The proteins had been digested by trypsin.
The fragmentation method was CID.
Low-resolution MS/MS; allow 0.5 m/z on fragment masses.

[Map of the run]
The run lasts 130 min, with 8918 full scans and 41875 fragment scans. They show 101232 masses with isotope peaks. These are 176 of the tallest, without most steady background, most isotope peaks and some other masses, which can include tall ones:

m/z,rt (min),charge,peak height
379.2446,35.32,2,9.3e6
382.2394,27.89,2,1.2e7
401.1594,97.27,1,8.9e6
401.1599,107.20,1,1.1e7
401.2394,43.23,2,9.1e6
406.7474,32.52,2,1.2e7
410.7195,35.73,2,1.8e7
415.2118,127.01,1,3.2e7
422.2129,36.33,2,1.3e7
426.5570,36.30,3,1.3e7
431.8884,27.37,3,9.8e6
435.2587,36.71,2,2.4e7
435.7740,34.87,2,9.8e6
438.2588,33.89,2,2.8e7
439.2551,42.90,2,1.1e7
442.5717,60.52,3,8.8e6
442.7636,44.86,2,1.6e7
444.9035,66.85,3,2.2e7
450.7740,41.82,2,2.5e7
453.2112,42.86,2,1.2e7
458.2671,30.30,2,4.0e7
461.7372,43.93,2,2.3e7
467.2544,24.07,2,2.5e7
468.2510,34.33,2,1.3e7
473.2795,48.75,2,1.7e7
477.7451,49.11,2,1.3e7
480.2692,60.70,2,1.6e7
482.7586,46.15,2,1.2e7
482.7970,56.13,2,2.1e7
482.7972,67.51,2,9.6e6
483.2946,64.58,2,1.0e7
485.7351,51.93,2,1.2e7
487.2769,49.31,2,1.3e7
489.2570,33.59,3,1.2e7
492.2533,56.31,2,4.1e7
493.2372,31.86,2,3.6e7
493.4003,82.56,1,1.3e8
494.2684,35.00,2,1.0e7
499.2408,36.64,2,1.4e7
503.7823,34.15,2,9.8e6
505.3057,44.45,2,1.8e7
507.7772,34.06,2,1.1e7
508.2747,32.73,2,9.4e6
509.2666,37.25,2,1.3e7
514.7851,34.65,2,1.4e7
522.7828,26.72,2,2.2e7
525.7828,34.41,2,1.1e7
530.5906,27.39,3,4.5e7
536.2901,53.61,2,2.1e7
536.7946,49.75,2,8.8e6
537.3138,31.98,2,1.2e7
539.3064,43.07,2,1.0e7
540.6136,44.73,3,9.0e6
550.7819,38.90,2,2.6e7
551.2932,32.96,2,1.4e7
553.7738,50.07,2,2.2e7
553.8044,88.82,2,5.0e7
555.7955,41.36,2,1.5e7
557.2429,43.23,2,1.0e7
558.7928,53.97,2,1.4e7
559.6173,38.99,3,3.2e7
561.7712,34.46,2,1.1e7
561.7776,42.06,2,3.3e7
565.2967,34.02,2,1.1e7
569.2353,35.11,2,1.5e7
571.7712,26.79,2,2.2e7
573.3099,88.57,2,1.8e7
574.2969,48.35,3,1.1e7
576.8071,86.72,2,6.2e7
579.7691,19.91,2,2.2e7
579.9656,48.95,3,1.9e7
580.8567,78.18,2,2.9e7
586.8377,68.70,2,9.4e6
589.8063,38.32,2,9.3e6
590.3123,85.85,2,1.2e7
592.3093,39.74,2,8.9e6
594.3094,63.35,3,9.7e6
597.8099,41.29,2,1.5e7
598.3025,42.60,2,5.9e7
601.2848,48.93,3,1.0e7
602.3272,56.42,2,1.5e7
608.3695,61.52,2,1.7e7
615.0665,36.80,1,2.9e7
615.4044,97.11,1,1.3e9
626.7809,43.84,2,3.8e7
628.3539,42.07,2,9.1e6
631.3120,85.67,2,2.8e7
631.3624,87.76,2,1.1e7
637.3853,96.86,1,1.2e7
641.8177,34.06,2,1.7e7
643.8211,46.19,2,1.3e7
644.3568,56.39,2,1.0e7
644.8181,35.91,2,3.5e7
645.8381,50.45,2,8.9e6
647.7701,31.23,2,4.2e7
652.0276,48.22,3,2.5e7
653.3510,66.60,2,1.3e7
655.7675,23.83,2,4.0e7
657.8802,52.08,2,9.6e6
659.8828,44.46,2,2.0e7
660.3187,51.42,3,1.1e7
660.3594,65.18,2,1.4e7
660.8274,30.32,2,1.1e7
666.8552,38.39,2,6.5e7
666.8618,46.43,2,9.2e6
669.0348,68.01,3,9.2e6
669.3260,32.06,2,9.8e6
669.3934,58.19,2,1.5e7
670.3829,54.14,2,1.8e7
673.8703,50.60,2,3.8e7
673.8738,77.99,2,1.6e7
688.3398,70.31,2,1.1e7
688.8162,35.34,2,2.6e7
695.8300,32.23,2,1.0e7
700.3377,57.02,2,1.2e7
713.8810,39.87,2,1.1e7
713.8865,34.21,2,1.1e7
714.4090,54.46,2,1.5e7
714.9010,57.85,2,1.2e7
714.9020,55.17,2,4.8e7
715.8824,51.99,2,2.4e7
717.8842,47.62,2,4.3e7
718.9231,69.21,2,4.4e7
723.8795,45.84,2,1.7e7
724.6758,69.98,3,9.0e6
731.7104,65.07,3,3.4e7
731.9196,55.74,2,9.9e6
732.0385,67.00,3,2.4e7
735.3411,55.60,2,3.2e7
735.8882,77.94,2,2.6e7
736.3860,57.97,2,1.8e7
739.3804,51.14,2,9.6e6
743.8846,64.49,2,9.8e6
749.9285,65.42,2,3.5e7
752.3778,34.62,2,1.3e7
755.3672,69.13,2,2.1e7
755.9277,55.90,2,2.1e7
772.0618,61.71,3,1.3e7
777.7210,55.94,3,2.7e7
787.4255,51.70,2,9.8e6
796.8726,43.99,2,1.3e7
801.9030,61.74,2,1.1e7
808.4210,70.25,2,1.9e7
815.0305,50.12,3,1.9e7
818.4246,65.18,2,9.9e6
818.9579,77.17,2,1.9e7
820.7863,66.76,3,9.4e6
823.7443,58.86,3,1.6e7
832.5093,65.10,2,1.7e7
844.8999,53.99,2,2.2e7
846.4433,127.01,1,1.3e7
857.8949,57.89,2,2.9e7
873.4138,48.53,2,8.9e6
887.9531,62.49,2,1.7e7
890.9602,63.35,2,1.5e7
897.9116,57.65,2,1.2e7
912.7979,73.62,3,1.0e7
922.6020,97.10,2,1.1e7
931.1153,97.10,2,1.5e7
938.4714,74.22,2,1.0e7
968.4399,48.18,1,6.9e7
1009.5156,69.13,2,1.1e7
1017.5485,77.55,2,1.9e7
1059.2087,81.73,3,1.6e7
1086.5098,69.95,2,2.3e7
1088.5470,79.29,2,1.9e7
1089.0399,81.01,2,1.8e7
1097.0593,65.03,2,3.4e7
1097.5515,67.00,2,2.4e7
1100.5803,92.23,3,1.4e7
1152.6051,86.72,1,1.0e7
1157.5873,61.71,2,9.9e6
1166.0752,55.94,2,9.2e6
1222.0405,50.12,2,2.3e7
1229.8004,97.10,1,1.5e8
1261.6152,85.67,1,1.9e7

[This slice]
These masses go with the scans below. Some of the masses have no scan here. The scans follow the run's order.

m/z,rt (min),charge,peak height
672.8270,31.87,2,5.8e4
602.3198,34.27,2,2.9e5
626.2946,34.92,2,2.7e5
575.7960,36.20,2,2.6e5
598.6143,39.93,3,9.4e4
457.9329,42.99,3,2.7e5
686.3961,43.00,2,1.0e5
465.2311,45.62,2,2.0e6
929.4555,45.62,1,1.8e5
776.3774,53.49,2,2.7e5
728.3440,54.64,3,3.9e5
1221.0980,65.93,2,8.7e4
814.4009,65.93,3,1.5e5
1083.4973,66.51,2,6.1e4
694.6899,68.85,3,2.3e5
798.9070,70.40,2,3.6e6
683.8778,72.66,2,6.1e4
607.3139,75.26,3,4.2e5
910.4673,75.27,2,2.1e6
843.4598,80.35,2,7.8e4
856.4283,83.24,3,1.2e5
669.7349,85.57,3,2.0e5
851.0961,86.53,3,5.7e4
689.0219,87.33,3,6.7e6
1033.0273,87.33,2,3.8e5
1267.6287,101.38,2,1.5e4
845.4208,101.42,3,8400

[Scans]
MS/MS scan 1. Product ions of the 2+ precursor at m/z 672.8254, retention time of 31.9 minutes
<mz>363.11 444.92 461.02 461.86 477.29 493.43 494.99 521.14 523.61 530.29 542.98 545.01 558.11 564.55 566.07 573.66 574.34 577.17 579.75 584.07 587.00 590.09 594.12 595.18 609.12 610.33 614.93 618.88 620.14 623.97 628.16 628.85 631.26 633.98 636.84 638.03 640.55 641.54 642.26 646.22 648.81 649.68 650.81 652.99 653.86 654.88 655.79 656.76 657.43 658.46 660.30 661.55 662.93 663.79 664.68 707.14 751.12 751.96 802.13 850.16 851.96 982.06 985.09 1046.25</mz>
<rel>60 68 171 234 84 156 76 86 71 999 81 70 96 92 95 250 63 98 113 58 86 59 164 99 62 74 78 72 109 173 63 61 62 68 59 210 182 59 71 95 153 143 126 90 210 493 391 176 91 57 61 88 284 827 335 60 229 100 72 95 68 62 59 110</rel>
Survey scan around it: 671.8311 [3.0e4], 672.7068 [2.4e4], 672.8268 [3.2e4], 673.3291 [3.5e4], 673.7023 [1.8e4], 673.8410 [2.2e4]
Ions assigned:
363.11  y3
461.02  y4-17
494.99  b6
523.61  y9^2
594.12  b7
620.14  y5-18
638.03  y5
663.79  prec-18^2
707.14  b8
751.12  y6
751.96  y6+i
850.16  y7
1046.25  y9
Potential peptides:
#1 PGSGPVVLC(cam)DESK - very likely, 95%

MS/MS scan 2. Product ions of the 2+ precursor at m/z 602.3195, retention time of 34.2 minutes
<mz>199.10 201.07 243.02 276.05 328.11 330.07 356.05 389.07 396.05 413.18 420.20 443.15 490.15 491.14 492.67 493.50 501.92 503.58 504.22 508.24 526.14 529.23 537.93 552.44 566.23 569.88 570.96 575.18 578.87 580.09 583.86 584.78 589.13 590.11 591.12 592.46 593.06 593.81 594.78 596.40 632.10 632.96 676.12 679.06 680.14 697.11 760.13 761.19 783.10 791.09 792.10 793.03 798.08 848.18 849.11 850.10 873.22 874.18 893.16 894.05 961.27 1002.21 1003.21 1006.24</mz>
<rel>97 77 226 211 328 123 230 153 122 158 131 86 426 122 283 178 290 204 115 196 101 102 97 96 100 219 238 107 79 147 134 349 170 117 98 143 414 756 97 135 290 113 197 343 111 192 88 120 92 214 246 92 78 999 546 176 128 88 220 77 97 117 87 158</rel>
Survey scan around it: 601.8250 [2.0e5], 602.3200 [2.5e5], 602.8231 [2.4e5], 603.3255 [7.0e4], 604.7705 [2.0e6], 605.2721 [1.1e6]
Ions assigned:
243.02  b3
276.05  y2
328.11  a4
356.05  b4
389.07  y3
396.05  b5-17
413.18  b5
490.15  y4
491.14  y4+i
589.13  y5
593.06  prec-18^2
676.12  y6
798.08  b9-17
848.18  y8
849.11  y8+i
961.27  y9
Potential peptides:
#1 AGNLGDSVTITR - near certain, 99%

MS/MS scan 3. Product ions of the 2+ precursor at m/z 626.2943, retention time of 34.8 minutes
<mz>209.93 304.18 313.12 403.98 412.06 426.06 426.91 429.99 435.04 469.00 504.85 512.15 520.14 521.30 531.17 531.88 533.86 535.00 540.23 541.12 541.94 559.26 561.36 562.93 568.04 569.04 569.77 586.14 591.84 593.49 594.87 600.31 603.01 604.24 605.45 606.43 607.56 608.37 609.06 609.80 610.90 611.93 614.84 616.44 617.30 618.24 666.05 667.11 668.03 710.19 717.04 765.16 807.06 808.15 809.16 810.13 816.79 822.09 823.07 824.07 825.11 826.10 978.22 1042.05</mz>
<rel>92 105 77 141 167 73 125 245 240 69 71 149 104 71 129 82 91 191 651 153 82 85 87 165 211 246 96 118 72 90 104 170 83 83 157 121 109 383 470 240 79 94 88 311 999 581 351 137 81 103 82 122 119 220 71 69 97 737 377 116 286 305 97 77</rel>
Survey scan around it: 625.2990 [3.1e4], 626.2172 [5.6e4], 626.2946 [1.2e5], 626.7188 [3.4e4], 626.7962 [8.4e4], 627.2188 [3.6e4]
Ions assigned:
313.12  b4-18
403.98  y3
412.06  b5-18
429.99  b5
469.00  b6-18
535.00  y4
540.23  y10^2
568.04  b7-18
586.14  b7
617.30  prec-18^2
666.05  y5
667.11  y5+i
717.04  b8
765.16  y6
822.09  y7
823.07  y7+i
978.22  y9
Potential peptides:
#1 TATGVGVMMNDR - near certain, 99%

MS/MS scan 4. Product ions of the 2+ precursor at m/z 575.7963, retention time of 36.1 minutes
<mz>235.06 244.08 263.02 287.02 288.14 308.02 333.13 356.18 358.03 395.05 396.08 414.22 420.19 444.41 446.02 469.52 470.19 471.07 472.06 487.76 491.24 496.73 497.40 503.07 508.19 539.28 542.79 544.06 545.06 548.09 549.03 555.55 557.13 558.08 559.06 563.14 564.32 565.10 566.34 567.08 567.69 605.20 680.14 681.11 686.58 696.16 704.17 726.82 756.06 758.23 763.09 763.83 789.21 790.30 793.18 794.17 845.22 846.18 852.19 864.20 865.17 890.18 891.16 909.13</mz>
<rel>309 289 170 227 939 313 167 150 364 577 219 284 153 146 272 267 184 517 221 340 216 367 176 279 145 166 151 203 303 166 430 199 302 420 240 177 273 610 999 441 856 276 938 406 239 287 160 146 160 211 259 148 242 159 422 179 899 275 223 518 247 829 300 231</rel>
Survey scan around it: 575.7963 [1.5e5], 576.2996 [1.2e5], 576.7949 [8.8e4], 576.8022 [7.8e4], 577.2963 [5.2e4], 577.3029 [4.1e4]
Ions assigned:
287.02  b3
358.03  b4
395.05  y3
396.08  y3+i
471.07  b5
472.06  b5+i
496.73  y9^2
508.19  y4
548.09  y5-17
565.10  y5
566.34  prec-18^2
680.14  y6
681.11  y6+i
793.18  y7
794.17  y7+i
864.20  y8
865.17  y8+i
Potential peptides:
#1 TGQAIDGLGYR - very likely, 95%

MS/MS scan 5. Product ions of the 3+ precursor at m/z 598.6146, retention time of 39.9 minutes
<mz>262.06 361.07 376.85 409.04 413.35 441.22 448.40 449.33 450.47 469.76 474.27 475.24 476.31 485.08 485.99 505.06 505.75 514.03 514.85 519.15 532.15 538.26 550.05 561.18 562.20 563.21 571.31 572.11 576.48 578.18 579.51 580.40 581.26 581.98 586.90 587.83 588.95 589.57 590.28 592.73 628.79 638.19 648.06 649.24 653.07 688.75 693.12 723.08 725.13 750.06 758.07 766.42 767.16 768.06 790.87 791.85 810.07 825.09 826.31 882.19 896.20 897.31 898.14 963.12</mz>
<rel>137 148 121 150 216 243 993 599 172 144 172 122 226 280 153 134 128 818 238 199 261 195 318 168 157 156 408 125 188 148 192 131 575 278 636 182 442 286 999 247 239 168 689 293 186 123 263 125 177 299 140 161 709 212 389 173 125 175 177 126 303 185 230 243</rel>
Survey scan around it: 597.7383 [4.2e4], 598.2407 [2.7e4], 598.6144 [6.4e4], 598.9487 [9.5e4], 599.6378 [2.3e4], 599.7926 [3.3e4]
Ions assigned:
262.06  y2
409.04  y3
413.35  b8^2
476.31  b5-18 or y8-18^2
514.03  b10^2
538.26  y4
571.31  b11^2
592.73  prec-18^3
628.79  b12^2
767.16  y6 or b14^2
Potential peptides:
#1 AIHTAPAYAMNDEFSR - near certain, 99%

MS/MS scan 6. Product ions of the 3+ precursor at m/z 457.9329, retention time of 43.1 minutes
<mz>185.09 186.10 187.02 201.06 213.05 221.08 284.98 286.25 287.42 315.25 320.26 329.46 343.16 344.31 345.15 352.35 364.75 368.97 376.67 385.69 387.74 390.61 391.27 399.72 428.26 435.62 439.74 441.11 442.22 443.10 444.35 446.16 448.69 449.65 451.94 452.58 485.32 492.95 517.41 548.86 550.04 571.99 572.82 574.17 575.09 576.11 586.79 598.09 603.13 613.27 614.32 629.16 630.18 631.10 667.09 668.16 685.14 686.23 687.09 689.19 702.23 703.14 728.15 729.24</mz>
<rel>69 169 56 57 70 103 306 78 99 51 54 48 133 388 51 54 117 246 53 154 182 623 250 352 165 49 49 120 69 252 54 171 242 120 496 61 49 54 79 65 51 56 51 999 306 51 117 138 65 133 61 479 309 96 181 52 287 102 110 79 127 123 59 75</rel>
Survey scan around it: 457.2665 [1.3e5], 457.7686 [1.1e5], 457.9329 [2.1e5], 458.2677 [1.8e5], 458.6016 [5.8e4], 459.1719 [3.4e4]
Ions assigned:
343.16  b6^2
344.31  y6^2
387.74  y7^2
390.61  b7-18^2
399.72  b7^2
428.26  b8^2
451.94  prec-18^3
574.17  y5
575.09  y5+i
598.09  b5
613.27  b11^2 or y11-18^2
685.14  b6
686.23  b6+i
687.09  y6
Potential peptides:
#1 KNIELSIGELQK - near certain, 99%

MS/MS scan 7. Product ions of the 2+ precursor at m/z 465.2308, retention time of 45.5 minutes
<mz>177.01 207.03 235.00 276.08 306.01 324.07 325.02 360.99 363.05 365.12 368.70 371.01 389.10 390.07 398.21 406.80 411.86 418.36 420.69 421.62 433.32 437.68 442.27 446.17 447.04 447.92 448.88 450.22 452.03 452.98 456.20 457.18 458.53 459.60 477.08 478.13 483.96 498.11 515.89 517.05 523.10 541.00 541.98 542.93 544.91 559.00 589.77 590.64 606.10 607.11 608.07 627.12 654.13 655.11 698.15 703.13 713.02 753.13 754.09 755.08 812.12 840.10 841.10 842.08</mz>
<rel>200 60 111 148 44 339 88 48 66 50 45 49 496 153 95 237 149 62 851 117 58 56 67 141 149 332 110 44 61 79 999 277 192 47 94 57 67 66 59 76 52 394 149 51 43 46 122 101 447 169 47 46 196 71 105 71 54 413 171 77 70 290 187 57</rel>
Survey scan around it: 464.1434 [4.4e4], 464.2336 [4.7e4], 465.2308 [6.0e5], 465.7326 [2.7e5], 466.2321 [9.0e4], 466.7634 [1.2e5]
Ions assigned:
177.01  y2
276.08  b2
306.01  y3-18
324.07  y3
360.99  a3
371.01  b3-18
389.10  b3
390.07  b3+i
420.69  b7^2
446.17  b4
456.20  prec-18^2
483.96  y4
523.10  y5-18
541.00  y5
541.98  y5+i
606.10  b5
607.11  b5+i
654.13  y6
655.11  y6+i
753.13  b6
754.09  b6+i
840.10  b7
841.10  b7+i
Potential peptides:
#1 KFLGC(cam)FSA - very likely, 85%

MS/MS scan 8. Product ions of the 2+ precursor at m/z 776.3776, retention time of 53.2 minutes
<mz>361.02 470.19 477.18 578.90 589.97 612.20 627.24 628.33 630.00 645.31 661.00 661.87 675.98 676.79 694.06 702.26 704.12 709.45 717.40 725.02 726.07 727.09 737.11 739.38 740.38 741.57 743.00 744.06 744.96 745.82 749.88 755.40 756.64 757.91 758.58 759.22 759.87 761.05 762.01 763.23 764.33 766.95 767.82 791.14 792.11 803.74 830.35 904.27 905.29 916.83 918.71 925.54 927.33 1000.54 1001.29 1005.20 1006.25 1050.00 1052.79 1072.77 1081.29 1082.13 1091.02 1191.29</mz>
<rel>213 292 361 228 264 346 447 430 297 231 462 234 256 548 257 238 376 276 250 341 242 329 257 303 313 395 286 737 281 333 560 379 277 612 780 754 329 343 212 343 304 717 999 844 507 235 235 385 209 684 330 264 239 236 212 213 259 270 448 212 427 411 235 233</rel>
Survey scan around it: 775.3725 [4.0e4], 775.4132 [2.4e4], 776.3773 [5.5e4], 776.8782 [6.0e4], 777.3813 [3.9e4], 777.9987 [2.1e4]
Ions assigned:
361.02  b3
477.18  y5
630.00  b5-18
704.12  y7
743.00  b6-18
761.05  b6
762.01  b6+i
766.95  prec-18^2
791.14  y8
792.11  y8+i
904.27  y9
905.29  y9+i
1005.20  y10
1191.29  y11
Potential peptides:
#1 EAC(cam)WTISNITAGTK - near certain, 99%

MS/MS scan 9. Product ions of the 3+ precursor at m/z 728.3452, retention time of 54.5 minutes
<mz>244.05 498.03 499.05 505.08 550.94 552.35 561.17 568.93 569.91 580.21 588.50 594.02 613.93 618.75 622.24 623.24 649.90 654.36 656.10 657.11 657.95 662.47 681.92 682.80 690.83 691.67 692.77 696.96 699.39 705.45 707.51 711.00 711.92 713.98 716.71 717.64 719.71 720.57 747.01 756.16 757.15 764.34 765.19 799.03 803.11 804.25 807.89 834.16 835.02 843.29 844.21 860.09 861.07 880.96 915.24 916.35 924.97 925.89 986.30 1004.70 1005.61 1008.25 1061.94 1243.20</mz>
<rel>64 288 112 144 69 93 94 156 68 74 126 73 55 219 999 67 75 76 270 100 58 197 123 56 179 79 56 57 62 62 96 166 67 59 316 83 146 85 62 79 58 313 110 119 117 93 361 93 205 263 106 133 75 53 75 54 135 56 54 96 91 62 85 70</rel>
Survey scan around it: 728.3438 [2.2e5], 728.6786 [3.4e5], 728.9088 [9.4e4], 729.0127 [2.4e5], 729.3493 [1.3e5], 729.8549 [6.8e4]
Ions assigned:
498.03  y3
499.05  y3+i
505.08  b9^2
561.17  b10^2 or b5-18
568.93  y4
569.91  y4+i
588.50  y10^2
618.75  b11^2
656.10  y5
657.11  y5+i
662.47  b12^2
690.83  b13^2
764.34  b14^2
803.11  y6
807.89  b15^2
834.16  b16-18^2
843.29  b16^2
860.09  y7
861.07  y7+i
924.97  b17^2
1004.70  b18^2
1008.25  b9
Potential peptides:
#1 QIHLSSDVQIDSGFSAYC(cam)R - near certain, 99%

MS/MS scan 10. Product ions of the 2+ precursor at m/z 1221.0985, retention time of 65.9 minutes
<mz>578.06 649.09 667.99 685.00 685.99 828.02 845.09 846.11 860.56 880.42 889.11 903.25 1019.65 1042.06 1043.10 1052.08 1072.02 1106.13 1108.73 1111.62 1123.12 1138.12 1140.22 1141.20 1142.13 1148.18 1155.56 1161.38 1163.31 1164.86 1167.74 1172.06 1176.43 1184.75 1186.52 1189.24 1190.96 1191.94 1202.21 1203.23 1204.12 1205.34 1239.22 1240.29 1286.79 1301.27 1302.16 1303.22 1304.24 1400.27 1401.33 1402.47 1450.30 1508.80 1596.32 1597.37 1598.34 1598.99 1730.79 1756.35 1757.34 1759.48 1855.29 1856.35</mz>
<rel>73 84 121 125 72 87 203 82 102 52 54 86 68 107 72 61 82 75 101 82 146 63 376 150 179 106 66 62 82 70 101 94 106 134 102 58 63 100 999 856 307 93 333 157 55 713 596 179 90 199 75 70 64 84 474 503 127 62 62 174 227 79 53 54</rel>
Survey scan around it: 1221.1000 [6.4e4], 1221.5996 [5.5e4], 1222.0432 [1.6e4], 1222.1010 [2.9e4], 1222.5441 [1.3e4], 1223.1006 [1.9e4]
Ions assigned:
578.06  y5
649.09  y6
667.99  b6-17
685.00  b6
685.99  b6+i
828.02  b7-17
845.09  b7
846.11  b7+i
1123.12  b10-17
1140.22  b10
1141.20  b10+i
1202.21  y11
1203.23  y11+i
1239.22  b11
1240.29  b11+i
1301.27  y12
1302.16  y12+i
1400.27  y13
1401.33  y13+i
Potential peptides:
#1 NIDDQVC(cam)PVVVPDDIIASQSEK - very likely, 90%

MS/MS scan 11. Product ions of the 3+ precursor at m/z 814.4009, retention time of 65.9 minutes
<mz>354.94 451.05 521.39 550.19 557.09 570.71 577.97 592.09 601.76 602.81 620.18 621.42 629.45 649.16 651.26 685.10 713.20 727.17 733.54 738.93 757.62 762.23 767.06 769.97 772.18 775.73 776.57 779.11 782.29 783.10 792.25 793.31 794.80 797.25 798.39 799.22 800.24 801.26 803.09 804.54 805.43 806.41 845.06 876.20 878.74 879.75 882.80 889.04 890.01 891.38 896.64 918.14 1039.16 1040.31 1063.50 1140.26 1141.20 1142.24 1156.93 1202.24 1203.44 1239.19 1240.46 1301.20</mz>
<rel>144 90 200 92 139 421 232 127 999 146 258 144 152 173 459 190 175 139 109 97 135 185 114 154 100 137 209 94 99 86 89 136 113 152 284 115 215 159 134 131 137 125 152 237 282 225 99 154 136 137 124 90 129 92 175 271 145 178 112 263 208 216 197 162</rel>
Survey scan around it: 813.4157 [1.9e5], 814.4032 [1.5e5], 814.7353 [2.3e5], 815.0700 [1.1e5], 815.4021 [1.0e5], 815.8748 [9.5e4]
The same neutral mass as scan 10, in a different charge state and at about the same time. Recurring here: that scan's b6, b7, b10, y5, y6 and y11.
Ions assigned:
570.71  b10^2
577.97  y5
601.76  y11^2
620.18  b11^2
649.16  y6
651.26  y12^2
685.10  b6
762.23  y7
845.06  b7
878.74  y16^2
896.64  b16^2
1140.26  b10
1141.20  b10+i
1202.24  y11
1203.44  y11+i
Potential peptides:
#1 NIDDQVC(cam)PVVVPDDIIASQSEK - very likely, 90%

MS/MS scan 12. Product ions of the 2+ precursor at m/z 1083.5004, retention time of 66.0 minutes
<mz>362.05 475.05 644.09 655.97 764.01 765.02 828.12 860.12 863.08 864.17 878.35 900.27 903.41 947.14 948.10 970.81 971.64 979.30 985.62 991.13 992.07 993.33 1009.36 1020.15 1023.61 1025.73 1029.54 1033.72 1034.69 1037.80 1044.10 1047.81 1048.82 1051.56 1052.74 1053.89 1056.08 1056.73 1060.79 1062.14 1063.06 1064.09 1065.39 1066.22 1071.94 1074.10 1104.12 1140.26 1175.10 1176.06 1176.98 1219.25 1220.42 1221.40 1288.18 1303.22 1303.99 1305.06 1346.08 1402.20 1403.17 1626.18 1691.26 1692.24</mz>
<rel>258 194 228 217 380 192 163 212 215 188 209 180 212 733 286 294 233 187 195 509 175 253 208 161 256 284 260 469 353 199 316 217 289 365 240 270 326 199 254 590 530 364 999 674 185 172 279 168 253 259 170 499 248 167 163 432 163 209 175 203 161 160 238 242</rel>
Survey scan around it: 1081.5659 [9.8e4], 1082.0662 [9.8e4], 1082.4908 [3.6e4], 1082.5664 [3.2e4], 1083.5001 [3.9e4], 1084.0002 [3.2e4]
Relative to scan 9, this peptide measures about 17.03 Da lighter. The peaks in common include that scan's y5 and y7. Shifted by that mass: that scan's b9 to 991.13.
Ions assigned:
475.05  b4
655.97  y5
764.01  b7
765.02  b7+i
860.12  y7
863.08  b8
947.14  y8
948.10  y8+i
991.13  b9
992.07  b9+i
1062.14  y9
1074.10  prec-18^2
1104.12  b10
1175.10  y10
1219.25  b11
1220.42  b11+i
1303.22  y11
1402.20  y12
1403.17  y12+i
Potential peptides:
#1 (pyro)-QIHLSSDVQIDSGFSAYC(cam)R - near certain, 99%

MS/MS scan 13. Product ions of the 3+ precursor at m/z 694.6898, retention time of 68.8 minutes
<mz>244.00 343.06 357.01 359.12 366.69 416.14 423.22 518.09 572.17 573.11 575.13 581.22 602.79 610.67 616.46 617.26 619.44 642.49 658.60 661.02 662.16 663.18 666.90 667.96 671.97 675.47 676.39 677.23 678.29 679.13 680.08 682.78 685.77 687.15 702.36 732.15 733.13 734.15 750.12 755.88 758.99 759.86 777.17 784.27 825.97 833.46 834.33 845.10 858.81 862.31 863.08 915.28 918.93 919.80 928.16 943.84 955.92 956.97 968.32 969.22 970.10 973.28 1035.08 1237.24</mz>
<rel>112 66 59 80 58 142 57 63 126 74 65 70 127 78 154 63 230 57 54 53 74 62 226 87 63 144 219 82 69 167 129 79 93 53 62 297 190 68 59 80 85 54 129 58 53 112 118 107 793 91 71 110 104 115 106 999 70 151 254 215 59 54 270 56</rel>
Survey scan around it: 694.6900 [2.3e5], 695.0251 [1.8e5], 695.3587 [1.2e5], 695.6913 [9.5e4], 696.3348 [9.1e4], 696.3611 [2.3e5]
Ions assigned:
359.12  y3
366.69  y7^2
416.14  y4
423.22  y8^2
572.17  y6
619.44  b12^2
666.90  b13-18^2
675.47  b13^2
732.15  y7
755.88  b14^2
784.27  b15^2
834.33  b16^2
845.10  y8
862.31  b17^2
918.93  b18^2
928.16  y17^2
956.97  y18^2
968.32  b19^2 or a9
973.28  y10
1237.24  b12
Potential peptides:
#1 AVGYM(ox)VAQC(cam)LGAIC(cam)GVGLVK - very likely, 90%

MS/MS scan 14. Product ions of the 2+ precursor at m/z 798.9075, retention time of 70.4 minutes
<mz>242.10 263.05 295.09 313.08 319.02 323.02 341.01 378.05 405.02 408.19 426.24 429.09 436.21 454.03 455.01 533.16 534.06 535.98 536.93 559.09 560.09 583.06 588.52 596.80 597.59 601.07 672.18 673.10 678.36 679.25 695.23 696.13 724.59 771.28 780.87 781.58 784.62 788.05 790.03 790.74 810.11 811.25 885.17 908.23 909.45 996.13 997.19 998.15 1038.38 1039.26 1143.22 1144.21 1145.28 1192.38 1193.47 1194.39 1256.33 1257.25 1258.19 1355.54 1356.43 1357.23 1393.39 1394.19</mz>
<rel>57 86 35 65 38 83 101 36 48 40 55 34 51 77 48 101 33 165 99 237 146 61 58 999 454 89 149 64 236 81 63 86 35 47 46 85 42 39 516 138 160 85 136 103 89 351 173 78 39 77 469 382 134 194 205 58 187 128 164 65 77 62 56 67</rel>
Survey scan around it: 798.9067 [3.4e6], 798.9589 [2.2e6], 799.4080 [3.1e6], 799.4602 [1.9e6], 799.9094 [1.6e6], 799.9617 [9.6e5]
Ions assigned:
242.10  b3
313.08  a4
319.02  y3
323.02  b4-18
341.01  b4
454.03  b5
533.16  y5
534.06  y5+i
583.06  b6-18
601.07  b6
678.36  y11^2
696.13  y6
790.03  prec-18^2
810.11  y7
811.25  y7+i
996.13  y8
997.19  y8+i
1143.22  y9
1144.21  y9+i
1256.33  y10
1257.25  y10+i
1355.54  y11
1393.39  b12
Potential peptides:
#1 PGSVIFWNYTLDGK - near certain, 99%

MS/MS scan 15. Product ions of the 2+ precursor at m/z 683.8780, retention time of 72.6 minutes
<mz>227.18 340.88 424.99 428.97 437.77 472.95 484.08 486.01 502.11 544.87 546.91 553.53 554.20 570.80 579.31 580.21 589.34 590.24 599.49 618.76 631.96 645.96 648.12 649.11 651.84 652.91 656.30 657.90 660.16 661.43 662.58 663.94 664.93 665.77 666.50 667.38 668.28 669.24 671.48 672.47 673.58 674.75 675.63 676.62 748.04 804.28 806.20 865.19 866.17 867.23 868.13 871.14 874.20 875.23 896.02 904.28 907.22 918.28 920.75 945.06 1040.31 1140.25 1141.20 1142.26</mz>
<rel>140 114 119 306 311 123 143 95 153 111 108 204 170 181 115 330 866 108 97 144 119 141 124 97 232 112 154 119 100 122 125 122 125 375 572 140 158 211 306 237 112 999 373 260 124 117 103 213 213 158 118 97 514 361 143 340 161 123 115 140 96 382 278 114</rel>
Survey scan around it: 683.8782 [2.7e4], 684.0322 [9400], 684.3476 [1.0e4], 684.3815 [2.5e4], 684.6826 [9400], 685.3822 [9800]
Ions assigned:
424.99  y3
484.08  b5-18
502.11  b5
570.80  y10^2
669.24  y5
674.75  prec-18^2
865.19  y7
1140.25  y10
1141.20  y10+i
Potential peptides:
#1 LITSSPVMLFMK - very likely, 90%

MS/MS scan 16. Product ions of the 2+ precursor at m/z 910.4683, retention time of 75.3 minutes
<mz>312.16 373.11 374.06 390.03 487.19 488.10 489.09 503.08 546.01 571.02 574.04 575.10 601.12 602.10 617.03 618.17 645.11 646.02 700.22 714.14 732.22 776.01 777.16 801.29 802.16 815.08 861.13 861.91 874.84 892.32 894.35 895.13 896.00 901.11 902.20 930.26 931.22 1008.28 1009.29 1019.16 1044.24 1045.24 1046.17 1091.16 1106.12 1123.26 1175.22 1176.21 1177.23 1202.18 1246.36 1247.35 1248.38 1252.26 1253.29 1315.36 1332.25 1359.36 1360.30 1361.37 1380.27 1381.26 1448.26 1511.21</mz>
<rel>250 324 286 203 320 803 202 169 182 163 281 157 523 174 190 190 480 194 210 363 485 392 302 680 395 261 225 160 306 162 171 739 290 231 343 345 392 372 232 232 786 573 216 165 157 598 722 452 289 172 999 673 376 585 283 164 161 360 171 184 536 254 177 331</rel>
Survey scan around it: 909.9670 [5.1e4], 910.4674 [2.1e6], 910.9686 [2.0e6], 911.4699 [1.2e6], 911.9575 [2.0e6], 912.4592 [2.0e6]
Ions assigned:
373.11  y3
488.10  y4
489.09  y4+i
546.01  a5
574.04  b5
601.12  y5
602.10  y5+i
617.03  a6
645.11  b6
646.02  b6+i
714.14  y6
776.01  b7
801.29  y7
802.16  y7+i
874.84  y15^2
901.11  prec-18^2
930.26  y8
1019.16  b9
1044.24  y9
1045.24  y9+i
1106.12  b10
1175.22  y10
1176.21  y10+i
1202.18  b11-17
1246.36  y11
1247.35  y11+i
1315.36  b12-17
1332.25  b12
1359.36  y12
1360.30  y12+i
Potential peptides:
#1 APEYLAMNESLLDVVR - near certain, 99%

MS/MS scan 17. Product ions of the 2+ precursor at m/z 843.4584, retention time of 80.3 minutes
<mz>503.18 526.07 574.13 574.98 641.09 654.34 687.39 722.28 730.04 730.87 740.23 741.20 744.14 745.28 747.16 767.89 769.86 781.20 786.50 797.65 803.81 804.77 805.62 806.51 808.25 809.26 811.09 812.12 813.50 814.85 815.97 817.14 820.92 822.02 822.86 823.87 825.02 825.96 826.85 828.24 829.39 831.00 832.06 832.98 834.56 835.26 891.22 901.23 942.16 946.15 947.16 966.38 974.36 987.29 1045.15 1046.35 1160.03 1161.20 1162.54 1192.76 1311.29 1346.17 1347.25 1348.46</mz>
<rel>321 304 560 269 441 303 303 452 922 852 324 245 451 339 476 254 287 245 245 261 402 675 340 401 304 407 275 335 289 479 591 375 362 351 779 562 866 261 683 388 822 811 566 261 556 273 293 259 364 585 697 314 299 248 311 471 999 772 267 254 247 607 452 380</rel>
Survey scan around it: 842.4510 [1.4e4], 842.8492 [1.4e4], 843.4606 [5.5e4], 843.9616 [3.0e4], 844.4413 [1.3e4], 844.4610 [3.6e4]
Ions assigned:
503.18  y4
526.07  b4
574.13  y5
574.98  y5+i
641.09  b5
687.39  y6
740.23  b6
744.14  y7
786.50  y14^2
831.00  y8
834.56  prec-18^2
942.16  b8
946.15  y9
1045.15  y10
1311.29  b12
1346.17  y12
1347.25  y12+i
Potential peptides:
#1 ILLWDVDSGLAQLDK - likely, 70%
#2 ILLWDVDSGLAQIDK - long shot, 30%
Mass alone cannot separate the I and L versions.

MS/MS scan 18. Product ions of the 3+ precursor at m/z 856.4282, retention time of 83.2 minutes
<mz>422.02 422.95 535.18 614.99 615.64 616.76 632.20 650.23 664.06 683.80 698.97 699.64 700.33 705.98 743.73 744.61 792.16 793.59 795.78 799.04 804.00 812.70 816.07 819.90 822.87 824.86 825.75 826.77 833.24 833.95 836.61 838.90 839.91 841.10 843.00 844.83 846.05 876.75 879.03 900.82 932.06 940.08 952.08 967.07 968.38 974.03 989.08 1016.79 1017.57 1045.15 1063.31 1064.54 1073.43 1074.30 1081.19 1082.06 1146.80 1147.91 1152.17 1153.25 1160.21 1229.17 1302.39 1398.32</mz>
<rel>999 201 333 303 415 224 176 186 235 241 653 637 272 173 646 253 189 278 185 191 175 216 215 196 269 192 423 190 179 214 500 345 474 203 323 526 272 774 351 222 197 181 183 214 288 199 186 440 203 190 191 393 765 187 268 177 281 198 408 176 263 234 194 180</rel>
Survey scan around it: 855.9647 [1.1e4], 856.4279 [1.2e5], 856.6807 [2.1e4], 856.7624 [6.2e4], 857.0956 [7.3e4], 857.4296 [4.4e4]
Ions assigned:
422.02  y3
422.95  y3+i
535.18  y4
615.64  b12^2
632.20  b5
664.06  y5
743.73  b15^2
792.16  y6
844.83  b17^2
879.03  y7
940.08  y18^2
952.08  b19^2
968.38  y19^2
974.03  b9
1016.79  b20^2
1045.15  b10
1063.31  y9-18
1064.54  b21-18^2
1073.43  b21^2
1081.19  y9
1082.06  y9+i
1146.80  b22^2 or y22^2
1152.17  y10
1153.25  y10+i
Potential peptides:
#1 QM(ox)VQEGALTALASVADSSQELFQK - near certain, 99%

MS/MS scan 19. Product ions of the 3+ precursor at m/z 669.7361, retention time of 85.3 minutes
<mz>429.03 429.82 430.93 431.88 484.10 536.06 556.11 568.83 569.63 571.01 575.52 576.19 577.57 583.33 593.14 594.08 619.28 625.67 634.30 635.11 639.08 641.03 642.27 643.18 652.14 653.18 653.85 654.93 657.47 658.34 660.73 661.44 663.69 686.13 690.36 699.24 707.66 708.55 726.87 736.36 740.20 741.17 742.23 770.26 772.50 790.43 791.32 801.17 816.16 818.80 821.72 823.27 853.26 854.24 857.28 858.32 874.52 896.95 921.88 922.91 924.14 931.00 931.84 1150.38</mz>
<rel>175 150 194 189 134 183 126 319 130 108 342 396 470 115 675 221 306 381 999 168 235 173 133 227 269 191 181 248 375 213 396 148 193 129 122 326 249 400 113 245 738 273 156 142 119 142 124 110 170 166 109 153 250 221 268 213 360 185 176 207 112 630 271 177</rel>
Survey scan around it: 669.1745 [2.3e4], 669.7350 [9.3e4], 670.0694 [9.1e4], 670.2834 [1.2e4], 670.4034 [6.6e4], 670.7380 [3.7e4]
Ions assigned:
429.03  b8^2 or a4
536.06  y4
556.11  b5
568.83  b11-18^2
575.52  y10^2
577.57  b11^2
593.14  y5
594.08  y5+i
619.28  y11^2
634.30  b12^2
663.69  prec-18^3
707.66  b13^2
736.36  b14^2
740.20  y6
741.17  y6+i
770.26  b7
853.26  y7
857.28  b8
874.52  b16^2
931.00  b17^2
Potential peptides:
#1 KITNVTLSPSIIFGYLLK - near certain, 99%

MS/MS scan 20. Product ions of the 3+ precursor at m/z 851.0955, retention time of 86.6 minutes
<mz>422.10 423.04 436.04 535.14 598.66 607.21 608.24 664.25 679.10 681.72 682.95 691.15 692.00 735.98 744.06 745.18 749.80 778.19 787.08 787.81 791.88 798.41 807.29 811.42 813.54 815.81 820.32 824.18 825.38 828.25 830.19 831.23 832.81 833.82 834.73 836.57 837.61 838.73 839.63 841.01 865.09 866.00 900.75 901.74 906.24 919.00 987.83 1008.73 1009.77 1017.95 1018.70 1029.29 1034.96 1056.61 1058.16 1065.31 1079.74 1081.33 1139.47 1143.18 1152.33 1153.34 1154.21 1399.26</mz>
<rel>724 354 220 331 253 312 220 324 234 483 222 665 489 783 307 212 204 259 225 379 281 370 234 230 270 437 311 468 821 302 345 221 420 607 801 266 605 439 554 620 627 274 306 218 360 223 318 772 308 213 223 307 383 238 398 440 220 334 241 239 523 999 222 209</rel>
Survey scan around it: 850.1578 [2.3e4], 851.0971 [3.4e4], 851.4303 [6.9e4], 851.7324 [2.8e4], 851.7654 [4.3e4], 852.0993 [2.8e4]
Against scan 18, this peptide measures about 16.00 Da lighter. Shared peaks include that scan's y3, y4, y5, y9 and y10. Moved by the same mass, divided by the ion's charge: that scan's b12^2 to 607.21, b15^2 to 735.98.
Ions assigned:
422.10  y3
535.14  y4
607.21  b12^2
664.25  y5
735.98  b15^2
1056.61  b21-18^2
1081.33  y9
1139.47  b22^2
1152.33  y10
Potential peptides:
#1 QMVQEGALTALASVADSSQELFQK - very likely, 90%

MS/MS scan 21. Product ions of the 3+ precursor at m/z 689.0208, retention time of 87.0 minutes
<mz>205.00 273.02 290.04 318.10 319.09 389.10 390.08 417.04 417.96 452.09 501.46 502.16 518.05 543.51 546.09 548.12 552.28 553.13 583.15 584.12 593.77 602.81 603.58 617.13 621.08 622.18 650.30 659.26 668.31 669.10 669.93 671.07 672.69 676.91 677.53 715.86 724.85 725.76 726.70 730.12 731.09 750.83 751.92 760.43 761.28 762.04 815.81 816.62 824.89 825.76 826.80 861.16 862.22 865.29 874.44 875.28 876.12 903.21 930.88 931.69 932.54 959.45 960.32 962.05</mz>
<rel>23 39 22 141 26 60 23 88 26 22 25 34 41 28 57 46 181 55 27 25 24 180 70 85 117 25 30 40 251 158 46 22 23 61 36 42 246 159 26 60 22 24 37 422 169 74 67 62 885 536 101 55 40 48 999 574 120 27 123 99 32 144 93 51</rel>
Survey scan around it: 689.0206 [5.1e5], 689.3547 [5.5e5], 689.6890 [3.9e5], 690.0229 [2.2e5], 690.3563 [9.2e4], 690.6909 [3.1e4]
Ions assigned:
205.00  b2
290.04  a3
318.10  b3
417.04  b4
417.96  b4+i
546.09  b5
548.12  y5
552.28  y10^2
602.81  y11^2
617.13  b6
621.08  y17^3
650.30  b12^2
668.31  y12^2
724.85  y13^2
730.12  b7
731.09  b7+i
760.43  y14^2
824.89  y15^2
861.16  b8
874.44  y16^2
903.21  y8
930.88  y17^2
959.45  y18^2
Potential peptides:
#1 FGIVEALMTTVHSMTATQK - near certain, 99%

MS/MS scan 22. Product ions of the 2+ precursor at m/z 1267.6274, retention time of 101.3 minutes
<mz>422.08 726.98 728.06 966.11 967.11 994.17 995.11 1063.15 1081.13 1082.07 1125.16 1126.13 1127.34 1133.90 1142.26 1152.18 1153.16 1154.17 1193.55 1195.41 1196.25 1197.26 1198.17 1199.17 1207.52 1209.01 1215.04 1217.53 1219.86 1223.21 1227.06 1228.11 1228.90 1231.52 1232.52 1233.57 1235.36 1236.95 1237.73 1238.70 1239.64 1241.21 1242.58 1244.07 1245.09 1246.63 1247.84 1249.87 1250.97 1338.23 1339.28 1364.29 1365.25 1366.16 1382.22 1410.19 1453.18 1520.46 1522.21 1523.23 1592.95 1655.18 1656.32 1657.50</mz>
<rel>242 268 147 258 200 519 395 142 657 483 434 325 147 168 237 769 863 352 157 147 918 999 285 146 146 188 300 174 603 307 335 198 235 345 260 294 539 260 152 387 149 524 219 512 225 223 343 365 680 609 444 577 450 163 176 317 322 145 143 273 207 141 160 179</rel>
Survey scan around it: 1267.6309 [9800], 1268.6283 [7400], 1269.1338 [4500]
Against scan 20, the neutral mass is about 17.02 Da lighter. The peaks in common include scan 20's y3, y9 and y10.
Ions assigned:
422.08  y3
726.98  b7
728.06  b7+i
966.11  y8
967.11  y8+i
994.17  b10-18
995.11  b10-18+i
1063.15  y9-18
1081.13  y9
1082.07  y9+i
1125.16  b11
1126.13  b11+i
1152.18  y10
1196.25  b12
1338.23  y12
1339.28  y12+i
1364.29  b14-18
1365.25  b14-18+i
1382.22  b14
Potential peptides:
#1 (pyro)-QMVQEGALTALASVADSSQELFQK - very likely, 90%

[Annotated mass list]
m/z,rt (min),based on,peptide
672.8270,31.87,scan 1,PGSGPVVLC(cam)DESK
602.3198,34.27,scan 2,AGNLGDSVTITR
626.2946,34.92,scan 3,TATGVGVMMNDR
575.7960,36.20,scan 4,TGQAIDGLGYR
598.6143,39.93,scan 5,AIHTAPAYAMNDEFSR
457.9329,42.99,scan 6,KNIELSIGELQK
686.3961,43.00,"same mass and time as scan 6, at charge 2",KNIELSIGELQK
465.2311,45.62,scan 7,KFLGC(cam)FSA
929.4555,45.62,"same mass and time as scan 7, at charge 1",KFLGC(cam)FSA
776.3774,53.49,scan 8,EAC(cam)WTISNITAGTK
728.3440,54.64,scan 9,QIHLSSDVQIDSGFSAYC(cam)R
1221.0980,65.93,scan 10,NIDDQVC(cam)PVVVPDDIIASQSEK
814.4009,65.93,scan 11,NIDDQVC(cam)PVVVPDDIIASQSEK
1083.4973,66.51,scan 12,(pyro)-QIHLSSDVQIDSGFSAYC(cam)R
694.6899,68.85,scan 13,AVGYM(ox)VAQC(cam)LGAIC(cam)GVGLVK
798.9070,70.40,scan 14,PGSVIFWNYTLDGK
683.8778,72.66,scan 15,LITSSPVMLFMK
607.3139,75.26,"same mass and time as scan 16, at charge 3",APEYLAMNESLLDVVR
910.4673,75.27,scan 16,APEYLAMNESLLDVVR
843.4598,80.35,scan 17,ILLWDVDSGLAQLDK (I or L uncertain)
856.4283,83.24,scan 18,QM(ox)VQEGALTALASVADSSQELFQK
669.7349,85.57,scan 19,KITNVTLSPSIIFGYLLK
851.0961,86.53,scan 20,QMVQEGALTALASVADSSQELFQK
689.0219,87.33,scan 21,FGIVEALMTTVHSMTATQK
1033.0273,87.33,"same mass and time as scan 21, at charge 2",FGIVEALMTTVHSMTATQK
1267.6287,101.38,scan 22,(pyro)-QMVQEGALTALASVADSSQELFQK
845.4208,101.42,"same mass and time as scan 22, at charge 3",(pyro)-QMVQEGALTALASVADSSQELFQK